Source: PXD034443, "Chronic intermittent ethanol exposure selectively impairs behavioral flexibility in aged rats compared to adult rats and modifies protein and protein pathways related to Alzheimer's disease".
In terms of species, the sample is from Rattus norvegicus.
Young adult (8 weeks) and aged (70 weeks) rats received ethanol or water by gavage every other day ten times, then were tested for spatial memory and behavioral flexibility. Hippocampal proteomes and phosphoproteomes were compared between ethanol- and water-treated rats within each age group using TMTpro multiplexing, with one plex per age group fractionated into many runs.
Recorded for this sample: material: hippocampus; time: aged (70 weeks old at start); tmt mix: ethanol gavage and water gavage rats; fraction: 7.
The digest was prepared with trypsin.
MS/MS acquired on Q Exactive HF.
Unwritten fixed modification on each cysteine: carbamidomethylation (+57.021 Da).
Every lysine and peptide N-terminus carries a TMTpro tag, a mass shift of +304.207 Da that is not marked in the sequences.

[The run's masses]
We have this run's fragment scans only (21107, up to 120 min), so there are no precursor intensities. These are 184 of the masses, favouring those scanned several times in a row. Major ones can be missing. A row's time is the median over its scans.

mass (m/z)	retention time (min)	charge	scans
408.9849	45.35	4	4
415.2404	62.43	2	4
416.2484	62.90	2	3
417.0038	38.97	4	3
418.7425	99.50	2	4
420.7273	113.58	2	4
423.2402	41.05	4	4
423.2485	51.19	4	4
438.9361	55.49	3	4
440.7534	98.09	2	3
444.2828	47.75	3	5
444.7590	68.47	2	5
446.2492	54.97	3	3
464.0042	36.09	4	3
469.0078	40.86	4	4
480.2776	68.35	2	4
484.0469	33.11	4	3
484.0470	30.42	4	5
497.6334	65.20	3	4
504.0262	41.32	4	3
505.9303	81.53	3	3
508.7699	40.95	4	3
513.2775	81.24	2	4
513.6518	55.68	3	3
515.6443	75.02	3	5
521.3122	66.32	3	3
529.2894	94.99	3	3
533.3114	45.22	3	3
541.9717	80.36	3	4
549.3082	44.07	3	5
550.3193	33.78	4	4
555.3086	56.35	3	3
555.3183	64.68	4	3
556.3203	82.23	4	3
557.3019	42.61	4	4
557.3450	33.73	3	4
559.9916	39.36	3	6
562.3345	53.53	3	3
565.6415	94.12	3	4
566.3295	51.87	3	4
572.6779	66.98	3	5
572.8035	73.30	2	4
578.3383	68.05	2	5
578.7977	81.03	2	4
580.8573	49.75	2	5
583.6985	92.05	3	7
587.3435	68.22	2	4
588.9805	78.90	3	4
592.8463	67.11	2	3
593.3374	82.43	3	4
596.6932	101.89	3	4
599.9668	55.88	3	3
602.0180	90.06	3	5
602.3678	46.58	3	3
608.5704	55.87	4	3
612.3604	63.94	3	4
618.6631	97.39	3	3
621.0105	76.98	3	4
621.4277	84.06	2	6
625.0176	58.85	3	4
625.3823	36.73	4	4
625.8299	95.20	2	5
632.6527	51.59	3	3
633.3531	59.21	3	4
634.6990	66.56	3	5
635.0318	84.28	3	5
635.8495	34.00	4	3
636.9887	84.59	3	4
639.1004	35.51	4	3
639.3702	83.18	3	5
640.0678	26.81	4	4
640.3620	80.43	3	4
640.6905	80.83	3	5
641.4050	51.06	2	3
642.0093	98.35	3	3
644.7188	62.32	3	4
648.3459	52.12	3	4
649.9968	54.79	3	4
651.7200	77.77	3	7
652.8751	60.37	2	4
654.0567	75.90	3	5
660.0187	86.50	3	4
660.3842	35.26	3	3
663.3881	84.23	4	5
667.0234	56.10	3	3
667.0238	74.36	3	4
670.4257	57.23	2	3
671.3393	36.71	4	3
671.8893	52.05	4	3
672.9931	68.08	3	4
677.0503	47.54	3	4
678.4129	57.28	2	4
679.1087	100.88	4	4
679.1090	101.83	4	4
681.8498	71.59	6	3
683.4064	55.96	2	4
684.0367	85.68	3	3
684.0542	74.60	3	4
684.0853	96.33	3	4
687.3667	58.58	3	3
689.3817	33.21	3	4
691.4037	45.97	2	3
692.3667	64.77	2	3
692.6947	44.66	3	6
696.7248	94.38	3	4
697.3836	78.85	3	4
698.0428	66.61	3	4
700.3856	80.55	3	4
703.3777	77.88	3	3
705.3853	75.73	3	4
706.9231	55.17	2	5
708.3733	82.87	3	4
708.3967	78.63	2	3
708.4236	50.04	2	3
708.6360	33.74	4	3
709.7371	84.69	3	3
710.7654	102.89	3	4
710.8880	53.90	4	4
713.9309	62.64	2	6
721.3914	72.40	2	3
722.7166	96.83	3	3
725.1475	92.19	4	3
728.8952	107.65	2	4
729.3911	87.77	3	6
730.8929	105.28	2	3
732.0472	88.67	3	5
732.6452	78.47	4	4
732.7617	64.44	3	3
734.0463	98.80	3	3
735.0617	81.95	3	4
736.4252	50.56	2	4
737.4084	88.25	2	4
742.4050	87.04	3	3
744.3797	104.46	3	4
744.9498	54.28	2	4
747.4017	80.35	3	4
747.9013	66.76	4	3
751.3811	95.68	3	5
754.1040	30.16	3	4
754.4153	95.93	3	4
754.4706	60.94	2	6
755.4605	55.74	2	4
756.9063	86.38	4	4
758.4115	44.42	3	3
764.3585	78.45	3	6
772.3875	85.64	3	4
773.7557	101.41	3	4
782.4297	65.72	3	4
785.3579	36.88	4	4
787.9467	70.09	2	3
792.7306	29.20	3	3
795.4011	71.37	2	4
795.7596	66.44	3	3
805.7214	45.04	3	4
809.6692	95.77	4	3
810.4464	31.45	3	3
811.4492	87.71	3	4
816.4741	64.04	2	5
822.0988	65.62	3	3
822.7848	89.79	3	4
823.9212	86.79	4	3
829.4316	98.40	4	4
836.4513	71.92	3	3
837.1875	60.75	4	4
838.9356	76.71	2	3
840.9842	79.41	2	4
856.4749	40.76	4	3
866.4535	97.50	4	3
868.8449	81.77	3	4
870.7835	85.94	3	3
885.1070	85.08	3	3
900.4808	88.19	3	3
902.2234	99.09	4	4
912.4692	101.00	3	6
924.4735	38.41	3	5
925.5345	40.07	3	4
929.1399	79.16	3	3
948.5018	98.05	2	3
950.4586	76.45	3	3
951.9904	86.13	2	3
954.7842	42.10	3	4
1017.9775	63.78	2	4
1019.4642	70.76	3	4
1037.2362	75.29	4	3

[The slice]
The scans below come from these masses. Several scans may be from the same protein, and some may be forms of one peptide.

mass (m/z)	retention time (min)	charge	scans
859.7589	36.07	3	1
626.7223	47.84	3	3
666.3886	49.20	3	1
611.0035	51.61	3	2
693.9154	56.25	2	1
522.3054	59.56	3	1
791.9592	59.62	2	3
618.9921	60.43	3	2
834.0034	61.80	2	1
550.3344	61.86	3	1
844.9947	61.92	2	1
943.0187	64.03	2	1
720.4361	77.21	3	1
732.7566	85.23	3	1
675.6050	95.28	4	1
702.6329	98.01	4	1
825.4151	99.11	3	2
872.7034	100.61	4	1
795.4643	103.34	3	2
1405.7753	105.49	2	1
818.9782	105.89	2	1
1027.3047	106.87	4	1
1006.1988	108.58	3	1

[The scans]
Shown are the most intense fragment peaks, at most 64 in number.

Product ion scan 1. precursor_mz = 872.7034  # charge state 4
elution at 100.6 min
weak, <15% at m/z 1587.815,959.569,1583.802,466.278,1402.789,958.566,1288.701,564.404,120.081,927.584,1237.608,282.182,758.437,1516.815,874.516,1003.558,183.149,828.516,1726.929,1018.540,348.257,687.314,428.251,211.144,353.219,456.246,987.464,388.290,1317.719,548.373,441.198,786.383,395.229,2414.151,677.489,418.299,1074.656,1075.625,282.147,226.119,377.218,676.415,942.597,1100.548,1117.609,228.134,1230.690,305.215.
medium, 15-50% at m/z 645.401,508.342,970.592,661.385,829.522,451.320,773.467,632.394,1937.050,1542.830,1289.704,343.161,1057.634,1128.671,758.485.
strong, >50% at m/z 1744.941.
Peptide matches:
1. DLVPVVFPGPVSQEGCCQFTCELLK, probability 90%
Annotated peaks: 120.081 -> imm(F) | 305.215 -> whole tag | 451.320 -> y1 | 564.404 -> y2 | 632.394 -> b3 | 677.489 -> y3 | 828.516 -> b5 | 927.584 -> b6 | 1074.656 -> b7 | 2414.151 -> y18

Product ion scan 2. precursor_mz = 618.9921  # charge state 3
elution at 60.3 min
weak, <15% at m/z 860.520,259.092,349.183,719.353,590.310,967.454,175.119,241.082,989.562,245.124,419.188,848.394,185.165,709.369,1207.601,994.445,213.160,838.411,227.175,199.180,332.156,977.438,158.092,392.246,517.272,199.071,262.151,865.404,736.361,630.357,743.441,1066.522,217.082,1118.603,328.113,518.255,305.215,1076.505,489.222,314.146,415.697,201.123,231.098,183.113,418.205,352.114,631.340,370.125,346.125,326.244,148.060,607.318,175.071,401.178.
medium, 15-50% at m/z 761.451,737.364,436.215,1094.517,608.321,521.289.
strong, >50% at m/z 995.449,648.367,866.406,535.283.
Peptide matches:
1. SESEEEVLLVSSSR, probability 99%
Annotated peaks: 158.092 -> y1-17 | 175.071 -> internal SS | 175.119 -> y1 | 185.165 -> internal VL-28 | 199.071 -> internal ES-18 | 199.180 -> internal LL-28 | 213.160 -> internal VL | 217.082 -> internal ES | 227.175 -> internal LL | 231.098 -> internal EE-28 | 241.082 -> internal EE-18 | 245.124 -> y2-17 | 259.092 -> internal EE | 262.151 -> y2 | 305.215 -> whole tag | 326.244 -> internal VLL | 328.113 -> internal ESE-18 | 332.156 -> y3-17 | 346.125 -> internal ESE | 349.183 -> y3 | 392.246 -> b1 | 418.205 -> y4-18 | 419.188 -> y4-17 | 436.215 -> y4 | 517.272 -> y5-18 | 518.255 -> y5-17 | 521.289 -> b2 | 535.283 -> y5 | 590.310 -> b3-18 | 608.321 -> b3 | 630.357 -> y6-18 | 631.340 -> y6-17 | 648.367 -> y6 | 709.369 -> a4 | 719.353 -> b4-18 | 737.364 -> b4 | 743.441 -> y7-18 | 761.451 -> y7 | 838.411 -> a5 | 848.394 -> b5-18 | 860.520 -> y8 | 866.406 -> b5 | 967.454 -> a6 | 977.438 -> b6-18 | 989.562 -> y9 | 995.449 -> b6 | 1066.522 -> a7 | 1076.505 -> b7-18 | 1094.517 -> b7 | 1118.603 -> y10 | 1207.601 -> b8

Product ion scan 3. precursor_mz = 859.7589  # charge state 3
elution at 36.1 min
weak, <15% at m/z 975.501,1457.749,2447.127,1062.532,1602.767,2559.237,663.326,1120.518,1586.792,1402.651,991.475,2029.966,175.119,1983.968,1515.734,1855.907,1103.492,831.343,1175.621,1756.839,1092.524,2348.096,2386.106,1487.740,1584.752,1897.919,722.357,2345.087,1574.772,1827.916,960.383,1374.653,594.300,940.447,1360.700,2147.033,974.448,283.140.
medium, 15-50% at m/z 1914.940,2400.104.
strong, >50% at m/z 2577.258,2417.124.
Peptide matches:
1. NEDGRDEPGQLSPGVQYQQR, probability 99%
Annotated peaks: 175.119 -> y1 | 283.140 -> internal PGQ | 594.300 -> y4 | 663.326 -> b3 | 722.357 -> y5 | 974.448 -> b6-17 | 975.501 -> y8 | 991.475 -> b6 | 1062.532 -> y9 | 1092.524 -> a7 | 1103.492 -> b7-17 | 1120.518 -> b7 | 1175.621 -> y10 | 1360.700 -> y12 | 1374.653 -> a10 | 1402.651 -> b10 | 1457.749 -> y13 | 1487.740 -> a11 | 1515.734 -> b11 | 1574.772 -> a12 | 1584.752 -> b12-18 | 1586.792 -> y14 | 1602.767 -> b12 | 1756.839 -> b14 | 1827.916 -> a15 | 1855.907 -> b15 | 1897.919 -> y17-17 | 1914.940 -> y17 | 1983.968 -> b16 | 2029.966 -> y18 | 2147.033 -> b17 | 2386.106 -> b19-17 | 2577.258 -> prec

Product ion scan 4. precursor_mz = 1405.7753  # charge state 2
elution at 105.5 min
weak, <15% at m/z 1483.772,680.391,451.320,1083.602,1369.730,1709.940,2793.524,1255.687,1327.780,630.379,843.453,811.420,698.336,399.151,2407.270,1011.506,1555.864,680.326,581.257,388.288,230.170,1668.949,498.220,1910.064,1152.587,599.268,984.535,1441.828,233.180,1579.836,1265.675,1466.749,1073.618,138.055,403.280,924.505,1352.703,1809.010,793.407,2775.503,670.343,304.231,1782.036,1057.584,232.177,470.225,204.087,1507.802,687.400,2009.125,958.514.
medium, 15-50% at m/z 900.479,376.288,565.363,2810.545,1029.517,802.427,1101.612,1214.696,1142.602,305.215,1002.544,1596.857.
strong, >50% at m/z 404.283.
Peptide matches:
1. VPEGDVTVILNNLLEGYDNK, probability 99%
Annotated peaks: 305.215 -> whole tag | 376.288 -> a1 | 399.151 -> internal PEGD | 404.283 -> b1 | 451.320 -> y1 | 498.220 -> internal PEGDV | 565.363 -> y2 | 599.268 -> internal PEGDVT | 630.379 -> b3 | 680.391 -> y3 | 687.400 -> b4 | 802.427 -> b5 | 843.453 -> y4 | 900.479 -> y5 | 984.535 -> b7-18 | 1002.544 -> b7 | 1011.506 -> y6-18 | 1029.517 -> y6 | 1073.618 -> a8 | 1083.602 -> b8-18 | 1101.612 -> b8 | 1142.602 -> y7 | 1214.696 -> b9 | 1255.687 -> y8 | 1327.780 -> b10 | 1352.703 -> y9-17 | 1369.730 -> y9 | 1441.828 -> b11 | 1466.749 -> y10-17 | 1483.772 -> y10 | 1555.864 -> b12 | 1579.836 -> y11-17 | 1596.857 -> y11 | 1668.949 -> b13 | 1709.940 -> y12 | 1782.036 -> b14 | 1809.010 -> y13 | 1910.064 -> y14 | 2009.125 -> y15 | 2407.270 -> y19 | 2810.545 -> prec

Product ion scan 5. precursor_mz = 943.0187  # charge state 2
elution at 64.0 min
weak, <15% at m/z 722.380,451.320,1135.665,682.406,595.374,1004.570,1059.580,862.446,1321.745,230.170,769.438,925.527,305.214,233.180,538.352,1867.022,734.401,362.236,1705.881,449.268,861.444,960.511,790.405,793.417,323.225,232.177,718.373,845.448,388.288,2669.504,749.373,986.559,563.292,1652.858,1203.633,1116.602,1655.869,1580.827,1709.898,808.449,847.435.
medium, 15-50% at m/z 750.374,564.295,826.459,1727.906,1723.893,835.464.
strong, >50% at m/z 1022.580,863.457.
Peptide matches:
1. GSDWIPVGSSGSK, probability 99%
Annotated peaks: 305.214 -> whole tag | 362.236 -> b1 | 449.268 -> b2 | 451.320 -> y1 | 538.352 -> y2 | 564.295 -> b3 | 595.374 -> y3 | 682.406 -> y4 | 722.380 -> a4 | 750.374 -> b4 | 769.438 -> y5 | 808.449 -> y6-18 | 826.459 -> y6 | 835.464 -> a5 | 845.448 -> b5-18 | 863.457 -> b5 | 925.527 -> y7 | 960.511 -> b6 | 1004.570 -> y8-18 | 1022.580 -> y8 | 1059.580 -> b7 | 1116.602 -> b8 | 1135.665 -> y9 | 1203.633 -> b9 | 1321.745 -> y10

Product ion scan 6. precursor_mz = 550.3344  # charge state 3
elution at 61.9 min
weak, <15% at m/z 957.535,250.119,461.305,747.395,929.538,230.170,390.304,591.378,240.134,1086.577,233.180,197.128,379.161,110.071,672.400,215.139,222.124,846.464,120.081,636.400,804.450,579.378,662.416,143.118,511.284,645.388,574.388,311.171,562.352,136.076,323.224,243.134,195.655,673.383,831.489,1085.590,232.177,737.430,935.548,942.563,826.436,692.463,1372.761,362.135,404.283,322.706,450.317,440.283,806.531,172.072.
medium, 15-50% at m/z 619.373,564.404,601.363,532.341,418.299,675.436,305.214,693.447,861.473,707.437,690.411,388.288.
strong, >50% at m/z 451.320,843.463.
Peptide matches: no reliable match

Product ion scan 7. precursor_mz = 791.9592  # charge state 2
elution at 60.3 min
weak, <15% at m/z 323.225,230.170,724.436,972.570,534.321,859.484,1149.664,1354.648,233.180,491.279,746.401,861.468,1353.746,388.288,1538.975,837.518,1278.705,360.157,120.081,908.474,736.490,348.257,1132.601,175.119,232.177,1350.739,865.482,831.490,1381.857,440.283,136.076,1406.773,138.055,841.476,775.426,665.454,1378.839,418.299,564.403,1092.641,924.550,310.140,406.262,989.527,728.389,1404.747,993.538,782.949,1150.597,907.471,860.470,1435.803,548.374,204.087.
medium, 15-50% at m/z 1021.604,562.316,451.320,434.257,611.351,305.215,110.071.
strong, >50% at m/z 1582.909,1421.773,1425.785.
Peptide matches:
1. EGAPSLLCK, probability 99%
Annotated peaks: 305.215 -> whole tag | 406.262 -> a1 | 434.257 -> b1 | 451.320 -> y1 | 491.279 -> b2 | 534.321 -> a3 | 562.316 -> b3 | 611.351 -> y2 | 724.436 -> y3 | 728.389 -> b5-18 | 746.401 -> b5 | 782.949 -> prec-18(2+) | 831.490 -> a6 | 837.518 -> y4 | 841.476 -> b6-18 | 859.484 -> b6 | 924.550 -> y5 | 972.570 -> b7 | 1021.604 -> y6 | 1092.641 -> y7 | 1132.601 -> b8 | 1149.664 -> y8 | 1582.909 -> prec

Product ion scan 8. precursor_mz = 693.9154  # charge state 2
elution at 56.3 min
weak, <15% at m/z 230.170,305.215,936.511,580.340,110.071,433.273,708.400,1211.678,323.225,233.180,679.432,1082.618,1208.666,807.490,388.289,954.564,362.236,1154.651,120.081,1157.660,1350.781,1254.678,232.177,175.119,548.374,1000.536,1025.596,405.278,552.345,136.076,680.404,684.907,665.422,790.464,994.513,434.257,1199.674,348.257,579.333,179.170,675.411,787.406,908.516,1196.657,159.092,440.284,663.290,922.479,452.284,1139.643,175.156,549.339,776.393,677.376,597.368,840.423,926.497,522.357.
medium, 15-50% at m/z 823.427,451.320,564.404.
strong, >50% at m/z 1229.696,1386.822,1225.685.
Peptide matches:
1. GAFQDLK, probability 99%
Annotated peaks: 120.081 -> imm(F) | 305.215 -> whole tag | 362.236 -> b1 | 405.278 -> a2 | 433.273 -> b2 | 451.320 -> y1 | 552.345 -> a3 | 564.404 -> y2 | 580.340 -> b3 | 679.432 -> y3 | 680.404 -> a4 | 684.907 -> prec-18(2+) | 708.400 -> b4 | 790.464 -> y4-17 | 807.490 -> y4 | 823.427 -> b5 | 908.516 -> a6 | 936.511 -> b6 | 954.564 -> y5 | 1025.596 -> y6 | 1386.822 -> prec

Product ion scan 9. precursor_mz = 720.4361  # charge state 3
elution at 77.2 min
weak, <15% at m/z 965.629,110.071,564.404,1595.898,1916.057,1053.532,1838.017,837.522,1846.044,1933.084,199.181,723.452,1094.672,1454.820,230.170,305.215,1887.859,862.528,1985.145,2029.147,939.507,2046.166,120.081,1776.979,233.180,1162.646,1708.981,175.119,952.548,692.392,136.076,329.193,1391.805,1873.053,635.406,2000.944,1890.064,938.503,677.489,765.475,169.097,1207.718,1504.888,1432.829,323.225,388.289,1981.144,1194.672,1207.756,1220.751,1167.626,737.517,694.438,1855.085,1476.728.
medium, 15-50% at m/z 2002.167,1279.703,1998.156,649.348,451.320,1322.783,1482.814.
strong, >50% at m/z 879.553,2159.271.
Peptide matches:
1. KLDELDCLIK, probability 99%
Annotated peaks: 305.215 -> whole tag | 451.320 -> y1 | 564.404 -> y2 | 677.489 -> y3 | 737.517 -> b1 | 837.522 -> y4 | 952.548 -> y5 | 965.629 -> b3 | 1094.672 -> b4 | 1194.672 -> y7 | 1207.756 -> b5 | 1322.783 -> b6 | 1454.820 -> a7 | 1482.814 -> b7 | 1595.898 -> b8 | 1708.981 -> b9

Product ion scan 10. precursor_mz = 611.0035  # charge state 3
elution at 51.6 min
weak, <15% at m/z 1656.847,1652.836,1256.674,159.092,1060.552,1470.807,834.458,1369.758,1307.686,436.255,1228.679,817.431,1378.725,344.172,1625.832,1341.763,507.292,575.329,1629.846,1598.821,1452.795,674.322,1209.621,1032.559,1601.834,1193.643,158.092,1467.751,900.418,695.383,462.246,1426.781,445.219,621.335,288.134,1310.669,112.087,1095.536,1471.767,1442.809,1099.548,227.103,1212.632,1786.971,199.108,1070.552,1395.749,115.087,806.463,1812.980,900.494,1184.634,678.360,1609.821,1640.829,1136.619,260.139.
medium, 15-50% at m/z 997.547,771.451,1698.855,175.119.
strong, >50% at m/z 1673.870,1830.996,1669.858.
Peptide matches:
1. MANGRPEPVITWR, probability 99%
Annotated peaks: 112.087 -> imm(R-17) | 158.092 -> y1-17 | 159.092 -> imm(W) | 175.119 -> y1 | 344.172 -> y2-17 | 436.255 -> b1 | 445.219 -> y3-17 | 462.246 -> y3 | 507.292 -> b2 | 575.329 -> y4 | 621.335 -> b3 | 678.360 -> b4 | 771.451 -> y6 | 806.463 -> a5 | 817.431 -> b5-17 | 834.458 -> b5 | 900.494 -> y7 | 997.547 -> y8 | 1032.559 -> a7 | 1060.552 -> b7 | 1136.619 -> y9-17 | 1193.643 -> y10-17 | 1228.679 -> a9 | 1256.674 -> b9 | 1307.686 -> y11-17 | 1341.763 -> a10 | 1369.758 -> b10 | 1378.725 -> y12-17 | 1395.749 -> y12 | 1442.809 -> a11 | 1452.795 -> b11-18 | 1470.807 -> b11 | 1830.996 -> prec

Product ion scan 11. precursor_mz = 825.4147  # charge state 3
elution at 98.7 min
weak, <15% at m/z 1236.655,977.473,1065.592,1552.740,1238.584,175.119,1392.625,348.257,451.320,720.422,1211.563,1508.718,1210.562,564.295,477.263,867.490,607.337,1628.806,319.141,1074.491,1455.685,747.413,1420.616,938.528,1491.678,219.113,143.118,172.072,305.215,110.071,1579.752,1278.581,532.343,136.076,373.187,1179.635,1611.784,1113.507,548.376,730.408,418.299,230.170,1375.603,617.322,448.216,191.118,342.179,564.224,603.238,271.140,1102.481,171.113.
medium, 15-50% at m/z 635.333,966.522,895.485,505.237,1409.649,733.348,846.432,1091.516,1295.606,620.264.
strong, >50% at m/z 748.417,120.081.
Peptide matches: not identified

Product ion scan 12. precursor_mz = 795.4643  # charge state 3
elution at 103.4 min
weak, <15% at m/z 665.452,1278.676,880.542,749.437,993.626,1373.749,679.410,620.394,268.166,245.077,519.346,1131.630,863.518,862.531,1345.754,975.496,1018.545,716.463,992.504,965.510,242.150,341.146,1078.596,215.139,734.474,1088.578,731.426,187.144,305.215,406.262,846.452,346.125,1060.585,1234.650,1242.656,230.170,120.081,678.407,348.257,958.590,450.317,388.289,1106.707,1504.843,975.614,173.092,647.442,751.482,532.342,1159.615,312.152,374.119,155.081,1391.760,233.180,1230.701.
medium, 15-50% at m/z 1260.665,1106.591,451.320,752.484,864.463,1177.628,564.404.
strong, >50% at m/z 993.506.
Peptide matches:
1. TLTEDEIATILQSTLK, probability 99%
Annotated peaks: 155.081 -> internal AT-18 | 173.092 -> internal AT | 187.144 -> internal LT-28 | 215.139 -> internal LT | 242.150 -> internal LQ | 245.077 -> internal ED | 305.215 -> whole tag | 346.125 -> internal TED | 374.119 -> internal EDE | 406.262 -> b1 | 451.320 -> y1 | 519.346 -> b2 | 564.404 -> y2 | 620.394 -> b3 | 647.442 -> y3-18 | 665.452 -> y3 | 731.426 -> b4-18 | 734.474 -> y4-18 | 749.437 -> b4 | 752.484 -> y4 | 846.452 -> b5-18 | 862.531 -> y5-18 | 863.518 -> y5-17 | 864.463 -> b5 | 880.542 -> y5 | 965.510 -> a6 | 975.496 -> b6-18 | 975.614 -> y6-18 | 993.506 -> b6 | 993.626 -> y6 | 1078.596 -> a7 | 1088.578 -> b7-18 | 1106.591 -> b7 | 1106.707 -> y7 | 1159.615 -> b8-18 | 1177.628 -> b8 | 1260.665 -> b9-18 | 1278.676 -> b9 | 1373.749 -> b10-18 | 1391.760 -> b10 | 1504.843 -> b11

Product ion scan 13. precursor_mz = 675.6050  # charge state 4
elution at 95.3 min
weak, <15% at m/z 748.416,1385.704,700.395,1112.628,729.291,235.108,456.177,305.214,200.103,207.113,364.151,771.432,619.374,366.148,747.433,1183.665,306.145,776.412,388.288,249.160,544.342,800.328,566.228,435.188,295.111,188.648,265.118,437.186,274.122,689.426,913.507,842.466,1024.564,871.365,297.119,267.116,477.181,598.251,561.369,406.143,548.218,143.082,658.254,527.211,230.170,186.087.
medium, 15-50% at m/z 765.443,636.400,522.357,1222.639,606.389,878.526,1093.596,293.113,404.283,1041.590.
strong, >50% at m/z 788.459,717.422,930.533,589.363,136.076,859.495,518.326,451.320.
Peptide matches:
1. VNAQAAAYEYMAAYIENAK, probability 99%
Annotated peaks: 136.076 -> imm(Y) | 143.082 -> internal AA | 186.087 -> internal NA | 200.103 -> internal AQ | 207.113 -> internal AY-28 | 235.108 -> internal AY | 265.118 -> internal YE-28 | 267.116 -> internal YM-28 | 274.122 -> internal MAA | 293.113 -> internal YE | 295.111 -> internal YM | 305.214 -> whole tag | 306.145 -> internal AAY | 364.151 -> internal AYE | 366.148 -> internal YMA | 404.283 -> b1 | 435.188 -> internal AAYE | 437.186 -> internal YMAA | 451.320 -> y1 | 456.177 -> internal YEY | 518.326 -> b2 | 522.357 -> y2 | 527.211 -> internal AYEY | 561.369 -> a3 | 589.363 -> b3 | 619.374 -> y3-17 | 636.400 -> y3 | 689.426 -> a4 | 700.395 -> b4-17 | 717.422 -> b4 | 747.433 -> y4-18 | 748.416 -> y4-17 | 765.443 -> y4 | 771.432 -> b5-17 | 788.459 -> b5 | 842.466 -> b6-17 | 859.495 -> b6 | 878.526 -> y5 | 913.507 -> b7-17 | 930.533 -> b7 | 1024.564 -> y6-17 | 1041.590 -> y6 | 1093.596 -> b8 | 1112.628 -> y7 | 1183.665 -> y8 | 1222.639 -> b9 | 1385.704 -> b10

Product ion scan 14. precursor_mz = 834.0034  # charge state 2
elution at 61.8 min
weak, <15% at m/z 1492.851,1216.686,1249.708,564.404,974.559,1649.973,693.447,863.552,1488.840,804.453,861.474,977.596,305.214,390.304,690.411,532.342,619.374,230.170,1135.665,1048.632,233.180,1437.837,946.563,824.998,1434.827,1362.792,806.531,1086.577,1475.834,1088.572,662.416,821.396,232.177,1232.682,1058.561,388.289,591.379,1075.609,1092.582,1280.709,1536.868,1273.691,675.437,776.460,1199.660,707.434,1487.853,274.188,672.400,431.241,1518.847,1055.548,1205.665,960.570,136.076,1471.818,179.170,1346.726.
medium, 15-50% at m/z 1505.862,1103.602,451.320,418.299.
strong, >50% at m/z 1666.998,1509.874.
Peptide matches:
1. INSANGLEIK, probability 99%
Annotated peaks: 305.214 -> whole tag | 390.304 -> a1 | 418.299 -> b1 | 451.320 -> y1 | 532.342 -> b2 | 564.404 -> y2 | 591.379 -> a3 | 619.374 -> b3 | 662.416 -> a4 | 672.400 -> b4-18 | 675.437 -> y3-18 | 690.411 -> b4 | 693.447 -> y3 | 776.460 -> a5 | 804.453 -> b5 | 806.531 -> y4 | 824.998 -> prec-18(2+) | 861.474 -> b6 | 863.552 -> y5 | 946.563 -> a7 | 960.570 -> y6-17 | 974.559 -> b7 | 977.596 -> y6 | 1048.632 -> y7 | 1075.609 -> a8 | 1086.577 -> b8-17 | 1103.602 -> b8 | 1135.665 -> y8 | 1199.660 -> b9-17 | 1216.686 -> b9 | 1232.682 -> y9-17 | 1249.708 -> y9 | 1666.998 -> prec

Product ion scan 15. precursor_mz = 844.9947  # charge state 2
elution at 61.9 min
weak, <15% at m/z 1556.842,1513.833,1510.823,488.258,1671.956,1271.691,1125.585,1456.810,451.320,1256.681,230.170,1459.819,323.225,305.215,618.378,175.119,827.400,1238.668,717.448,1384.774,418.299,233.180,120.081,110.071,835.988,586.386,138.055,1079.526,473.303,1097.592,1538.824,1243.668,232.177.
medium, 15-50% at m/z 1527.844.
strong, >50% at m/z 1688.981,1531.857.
Peptide matches:
1. INSANGLEIK with a sodium ion in place of a proton (+21.982 Da) (unlocalised), probability 30%
Annotated peaks: 305.215 -> whole tag | 418.299 -> b1 | 451.320 -> y1 | 835.988 -> prec-18(2+) | 1097.592 -> a8 | 1125.585 -> b8 | 1238.668 -> b9 | 1271.691 -> y9 | 1688.981 -> prec

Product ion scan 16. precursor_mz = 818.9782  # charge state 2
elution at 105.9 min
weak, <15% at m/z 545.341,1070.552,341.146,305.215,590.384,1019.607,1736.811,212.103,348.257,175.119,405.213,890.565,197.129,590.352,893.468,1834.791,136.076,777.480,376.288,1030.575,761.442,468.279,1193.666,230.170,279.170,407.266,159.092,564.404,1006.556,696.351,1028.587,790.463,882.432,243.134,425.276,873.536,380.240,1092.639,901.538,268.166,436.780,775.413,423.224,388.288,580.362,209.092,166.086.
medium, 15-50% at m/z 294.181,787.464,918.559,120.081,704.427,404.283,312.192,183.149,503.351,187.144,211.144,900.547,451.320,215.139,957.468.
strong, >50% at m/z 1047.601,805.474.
Peptide matches: unassigned

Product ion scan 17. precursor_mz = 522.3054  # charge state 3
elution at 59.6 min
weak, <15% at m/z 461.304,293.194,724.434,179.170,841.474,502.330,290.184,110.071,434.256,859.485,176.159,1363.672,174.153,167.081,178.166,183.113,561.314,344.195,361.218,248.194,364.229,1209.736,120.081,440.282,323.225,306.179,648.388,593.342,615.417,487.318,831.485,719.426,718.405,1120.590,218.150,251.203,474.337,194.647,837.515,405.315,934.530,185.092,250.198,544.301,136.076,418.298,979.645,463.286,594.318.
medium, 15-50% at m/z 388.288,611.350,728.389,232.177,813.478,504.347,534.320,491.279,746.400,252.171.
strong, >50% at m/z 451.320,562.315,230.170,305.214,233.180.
Relative to scan 7, this peptide measures about 18.01 Da lighter. Recurring here: scan 7's b1, b2, b3, y1, y2, y3 and y4. Moved by the same mass: that scan's b5 to 728.389, b6 to 841.474.
Peptide matches:
1. EGAPS(-h2o)LLCK, probability 65%
Annotated peaks: 305.214 -> whole tag | 306.179 -> y2(2+) | 434.256 -> b1 | 451.320 -> y1 | 463.286 -> a2 | 491.279 -> b2 | 534.320 -> a3 | 544.301 -> b3-18 | 562.315 -> b3 | 593.342 -> y2-18 | 594.318 -> y2-17 | 611.350 -> y2 | 724.434 -> y3 | 728.389 -> b5 | 813.478 -> a6 | 837.515 -> y4 | 841.474 -> b6

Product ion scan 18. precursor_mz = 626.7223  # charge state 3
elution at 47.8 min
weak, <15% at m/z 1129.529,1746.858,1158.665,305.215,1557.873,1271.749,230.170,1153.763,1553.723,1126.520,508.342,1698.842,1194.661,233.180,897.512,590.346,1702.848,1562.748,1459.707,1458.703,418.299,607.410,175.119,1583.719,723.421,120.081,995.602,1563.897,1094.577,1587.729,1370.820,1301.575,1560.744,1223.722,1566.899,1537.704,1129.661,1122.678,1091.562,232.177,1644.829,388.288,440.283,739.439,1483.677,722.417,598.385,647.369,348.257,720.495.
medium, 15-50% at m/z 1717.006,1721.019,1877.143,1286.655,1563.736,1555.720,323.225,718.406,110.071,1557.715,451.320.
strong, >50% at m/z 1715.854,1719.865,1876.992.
Peptide matches:
1. KEEYIVGK, probability 90%
Annotated peaks: 305.215 -> whole tag | 451.320 -> y1 | 508.342 -> y2 | 607.410 -> y3 | 720.495 -> y4 | 995.602 -> b3 | 1158.665 -> b4 | 1271.749 -> b5 | 1370.820 -> b6

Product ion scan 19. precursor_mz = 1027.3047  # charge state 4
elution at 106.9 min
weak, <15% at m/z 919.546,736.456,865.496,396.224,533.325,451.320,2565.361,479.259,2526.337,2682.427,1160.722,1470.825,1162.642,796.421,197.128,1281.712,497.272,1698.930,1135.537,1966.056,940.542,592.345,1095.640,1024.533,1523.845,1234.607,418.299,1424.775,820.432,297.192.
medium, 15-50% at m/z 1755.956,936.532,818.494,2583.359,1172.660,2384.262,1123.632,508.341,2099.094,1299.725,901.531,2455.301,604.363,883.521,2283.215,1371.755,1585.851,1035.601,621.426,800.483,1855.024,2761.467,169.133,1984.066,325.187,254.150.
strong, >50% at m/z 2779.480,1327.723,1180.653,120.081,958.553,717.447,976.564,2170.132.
Peptide matches:
1. LDALTTGFGFPVGAATLADEVGIDVAQHVAEDLGK, probability 99%
Annotated peaks: 120.081 -> imm(F) | 169.133 -> internal PV-28 | 197.128 -> internal PV | 254.150 -> internal PVG | 325.187 -> internal PVGA | 396.224 -> internal PVGAA | 418.299 -> b1 | 451.320 -> y1 | 497.272 -> internal PVGAAT | 508.341 -> y2 | 533.325 -> b2 | 604.363 -> b3 | 621.426 -> y3 | 717.447 -> b4 | 736.456 -> y4 | 800.483 -> b5-18 | 818.494 -> b5 | 865.496 -> y5 | 901.531 -> b6-18 | 919.546 -> b6 | 936.532 -> y6 | 958.553 -> b7-18 | 976.564 -> b7 | 1035.601 -> y7 | 1095.640 -> a8 | 1123.632 -> b8 | 1162.642 -> b9-18 | 1172.660 -> y8 | 1180.653 -> b9 | 1299.725 -> a10 | 1327.723 -> b10 | 1371.755 -> y10 | 1424.775 -> b11 | 1470.825 -> y11 | 1523.845 -> b12 | 1585.851 -> y12 | 1698.930 -> y13 | 1755.956 -> y14 | 1855.024 -> y15 | 1966.056 -> y16-18 | 1984.066 -> y16 | 2099.094 -> y17 | 2170.132 -> y18 | 2283.215 -> y19 | 2384.262 -> y20 | 2455.301 -> y21 | 2526.337 -> y22 | 2565.361 -> y23-18 | 2583.359 -> y23 | 2682.427 -> y24 | 2761.467 -> y25-18 | 2779.480 -> y25

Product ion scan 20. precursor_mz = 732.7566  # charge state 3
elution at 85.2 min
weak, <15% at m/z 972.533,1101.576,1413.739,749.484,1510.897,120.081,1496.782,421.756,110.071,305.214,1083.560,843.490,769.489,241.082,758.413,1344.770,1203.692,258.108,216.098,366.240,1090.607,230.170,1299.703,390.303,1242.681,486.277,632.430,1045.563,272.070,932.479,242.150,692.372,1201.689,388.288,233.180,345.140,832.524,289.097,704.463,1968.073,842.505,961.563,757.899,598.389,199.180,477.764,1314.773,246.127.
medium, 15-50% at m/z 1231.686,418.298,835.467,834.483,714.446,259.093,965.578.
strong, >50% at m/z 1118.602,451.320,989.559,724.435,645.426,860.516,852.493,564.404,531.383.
Peptide matches:
1. LINSQEELIQCLK, probability 99%
Annotated peaks: 216.098 -> internal SQ | 241.082 -> internal EE-18 | 242.150 -> internal IQ | 258.108 -> internal QE | 259.093 -> internal EE | 289.097 -> internal QC | 305.214 -> whole tag | 345.140 -> internal SQE | 390.303 -> a1 | 418.298 -> b1 | 451.320 -> y1 | 531.383 -> b2 | 564.404 -> y2 | 645.426 -> b3 | 714.446 -> b4-18 | 724.435 -> y3 | 832.524 -> a5 | 834.483 -> y4-18 | 835.467 -> y4-17 | 842.505 -> b5-18 | 843.490 -> b5-17 | 852.493 -> y4 | 860.516 -> b5 | 961.563 -> a6 | 965.578 -> y5 | 972.533 -> b6-17 | 989.559 -> b6 | 1090.607 -> a7 | 1101.576 -> b7-17 | 1118.602 -> b7 | 1203.692 -> a8 | 1231.686 -> b8 | 1344.770 -> b9

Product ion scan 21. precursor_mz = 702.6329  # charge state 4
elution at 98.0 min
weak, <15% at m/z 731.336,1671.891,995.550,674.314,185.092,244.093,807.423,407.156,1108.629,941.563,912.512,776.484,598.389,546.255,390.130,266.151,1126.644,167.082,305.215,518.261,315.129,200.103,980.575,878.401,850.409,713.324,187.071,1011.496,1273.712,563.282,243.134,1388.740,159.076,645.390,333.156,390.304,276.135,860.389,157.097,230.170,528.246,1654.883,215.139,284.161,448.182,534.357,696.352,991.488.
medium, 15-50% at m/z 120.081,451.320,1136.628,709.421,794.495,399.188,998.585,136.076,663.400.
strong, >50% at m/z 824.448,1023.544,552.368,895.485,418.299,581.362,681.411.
Peptide matches:
1. LYQDAQLPSVDFQGFLETK, probability 99%
Annotated peaks: 120.081 -> imm(F) | 136.076 -> imm(Y) | 157.097 -> internal PS-28 | 159.076 -> internal DA-28 | 167.082 -> internal PS-18 | 185.092 -> internal PS | 187.071 -> internal DA | 200.103 -> internal AQ | 215.139 -> internal LE-28 | 243.134 -> internal LE | 244.093 -> internal QD | 266.151 -> internal PSV-18 | 276.135 -> internal FQ | 284.161 -> internal PSV | 305.215 -> whole tag | 315.129 -> internal QDA | 333.156 -> internal FQG | 390.304 -> a1 | 399.188 -> internal PSVD | 407.156 -> internal YQD | 418.299 -> b1 | 448.182 -> internal DFQG | 451.320 -> y1 | 534.357 -> y2-18 | 546.255 -> internal PSVDF | 552.368 -> y2 | 581.362 -> b2 | 663.400 -> y3-18 | 674.314 -> internal PSVDFQ | 681.411 -> y3 | 709.421 -> b3 | 776.484 -> y4-18 | 794.495 -> y4 | 807.423 -> b4-17 | 824.448 -> b4 | 895.485 -> b5 | 941.563 -> y5 | 980.575 -> y6-18 | 995.550 -> a6 | 998.585 -> y6 | 1023.544 -> b6 | 1108.629 -> y7-18 | 1126.644 -> y7 | 1136.628 -> b7 | 1273.712 -> y8 | 1388.740 -> y9 | 1671.891 -> y12

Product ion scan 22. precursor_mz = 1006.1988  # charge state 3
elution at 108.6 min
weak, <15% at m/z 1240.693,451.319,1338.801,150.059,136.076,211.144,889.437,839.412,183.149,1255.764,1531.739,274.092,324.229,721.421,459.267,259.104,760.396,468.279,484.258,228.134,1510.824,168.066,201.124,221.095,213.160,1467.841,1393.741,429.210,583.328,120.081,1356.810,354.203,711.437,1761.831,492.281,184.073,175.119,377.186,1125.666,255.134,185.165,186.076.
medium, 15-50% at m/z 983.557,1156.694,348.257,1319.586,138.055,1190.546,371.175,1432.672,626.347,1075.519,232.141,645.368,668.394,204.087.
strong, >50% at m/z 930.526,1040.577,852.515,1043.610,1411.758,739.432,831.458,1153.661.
Peptide matches:
1. TYVYVLIVTEVLEDWEDSVNIGR, probability 98%
Annotated peaks: 136.076 -> imm(Y) | 175.119 -> y1 | 232.141 -> y2 | 459.267 -> y4 | 645.368 -> y6 | 668.394 -> b3 | 760.396 -> y7 | 831.458 -> b4 | 889.437 -> y8 | 930.526 -> b5 | 1043.610 -> b6 | 1075.519 -> y9 | 1156.694 -> b7 | 1190.546 -> y10 | 1255.764 -> b8 | 1319.586 -> y11 | 1338.801 -> b9-18 | 1356.810 -> b9 | 1432.672 -> y12 | 1467.841 -> b10-18 | 1531.739 -> y13 | 1761.831 -> y15

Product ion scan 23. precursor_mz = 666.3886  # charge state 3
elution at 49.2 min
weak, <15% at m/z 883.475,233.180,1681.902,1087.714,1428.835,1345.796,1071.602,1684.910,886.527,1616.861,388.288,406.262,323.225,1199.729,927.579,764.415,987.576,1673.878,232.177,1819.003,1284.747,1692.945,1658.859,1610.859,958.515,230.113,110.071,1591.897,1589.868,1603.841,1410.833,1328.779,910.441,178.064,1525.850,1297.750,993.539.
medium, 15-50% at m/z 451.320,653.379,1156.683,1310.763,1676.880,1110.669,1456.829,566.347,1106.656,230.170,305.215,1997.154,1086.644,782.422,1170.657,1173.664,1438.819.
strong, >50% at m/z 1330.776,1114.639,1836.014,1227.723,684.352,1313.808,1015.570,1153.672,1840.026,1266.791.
Peptide matches:
1. TYDPEGFKK, probability 99%
Annotated peaks: 305.215 -> whole tag | 406.262 -> b1 | 451.320 -> y1 | 684.352 -> b3 | 910.441 -> b5 | 1087.714 -> y4 | 1199.729 -> y5-17 | 1313.808 -> y6 | 1410.833 -> y7-18 | 1428.835 -> y7 | 1591.897 -> y8 | 1997.154 -> prec

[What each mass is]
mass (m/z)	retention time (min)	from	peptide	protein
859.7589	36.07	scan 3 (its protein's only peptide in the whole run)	NEDGRDEPGQLSPGVQYQQR	Cdk18 (rests on one peptide)
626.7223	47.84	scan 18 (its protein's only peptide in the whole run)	KEEYIVGK	Akap1 (rests on one peptide)
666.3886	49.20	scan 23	TYDPEGFKK	a variant or close relative of Nudt3
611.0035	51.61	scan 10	MANGRPEPVITWR	Lsamp
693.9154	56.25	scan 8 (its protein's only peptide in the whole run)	GAFQDLK	Slit3 (rests on one peptide)
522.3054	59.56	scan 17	EGAPS(-h2o)LLCK (uncertain)	Ncdn, if the peptide is right
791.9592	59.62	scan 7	EGAPSLLCK	Ncdn
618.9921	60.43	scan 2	SESEEEVLLVSSSR	Nudt3
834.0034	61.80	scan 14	INSANGLEIK	Lsamp
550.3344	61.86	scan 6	unknown	-
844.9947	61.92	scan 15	INSANGLEIK and a sodium ion in place of a proton (+21.982 Da), position not fixed by the fragments (only a guess)	Lsamp, if the peptide is right
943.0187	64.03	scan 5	GSDWIPVGSSGSK	Ncdn
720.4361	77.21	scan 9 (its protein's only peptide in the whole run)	KLDELDCLIK	Pank2 (rests on one peptide)
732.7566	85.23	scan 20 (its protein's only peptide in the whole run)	LINSQEELIQCLK	Kif21b (rests on one peptide)
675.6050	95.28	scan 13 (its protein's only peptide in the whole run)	VNAQAAAYEYMAAYIENAK	Cops5 (rests on one peptide)
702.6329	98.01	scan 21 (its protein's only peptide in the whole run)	LYQDAQLPSVDFQGFLETK	Tmlhe (rests on one peptide)
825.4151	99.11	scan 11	unknown	-
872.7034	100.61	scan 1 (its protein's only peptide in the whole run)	DLVPVVFPGPVSQEGCCQFTCELLK	Mad2l1bp (rests on one peptide)
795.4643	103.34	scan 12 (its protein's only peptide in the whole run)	TLTEDEIATILQSTLK	Stk4 (rests on one peptide)
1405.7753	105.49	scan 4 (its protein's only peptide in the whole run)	VPEGDVTVILNNLLEGYDNK	Gabrg2 (rests on one peptide)
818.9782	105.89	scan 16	unknown	-
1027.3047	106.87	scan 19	LDALTTGFGFPVGAATLADEVGIDVAQHVAEDLGK	Hadha
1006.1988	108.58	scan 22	TYVYVLIVTEVLEDWEDSVNIGR	Nudt3

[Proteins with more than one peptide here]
- Scans 2, 22 and 23: 3 peptides of Diphosphoinositol polyphosphate phosphohydrolase 1 (Nudt3, Q566C7) or of its close relatives.
- Scans 5 and 7: 2 peptides of Neurochondrin (Ncdn, O35095). These scans cover residues 293-305 and 484-492 of its 729 residues. Scan 17 may belong here too.
- Scans 10 and 14: 2 peptides of Limbic system-associated membrane protein (Lsamp, Q62813). These scans cover residues 154-166 and 258-267 of its 338 residues. Scan 15 may belong here too.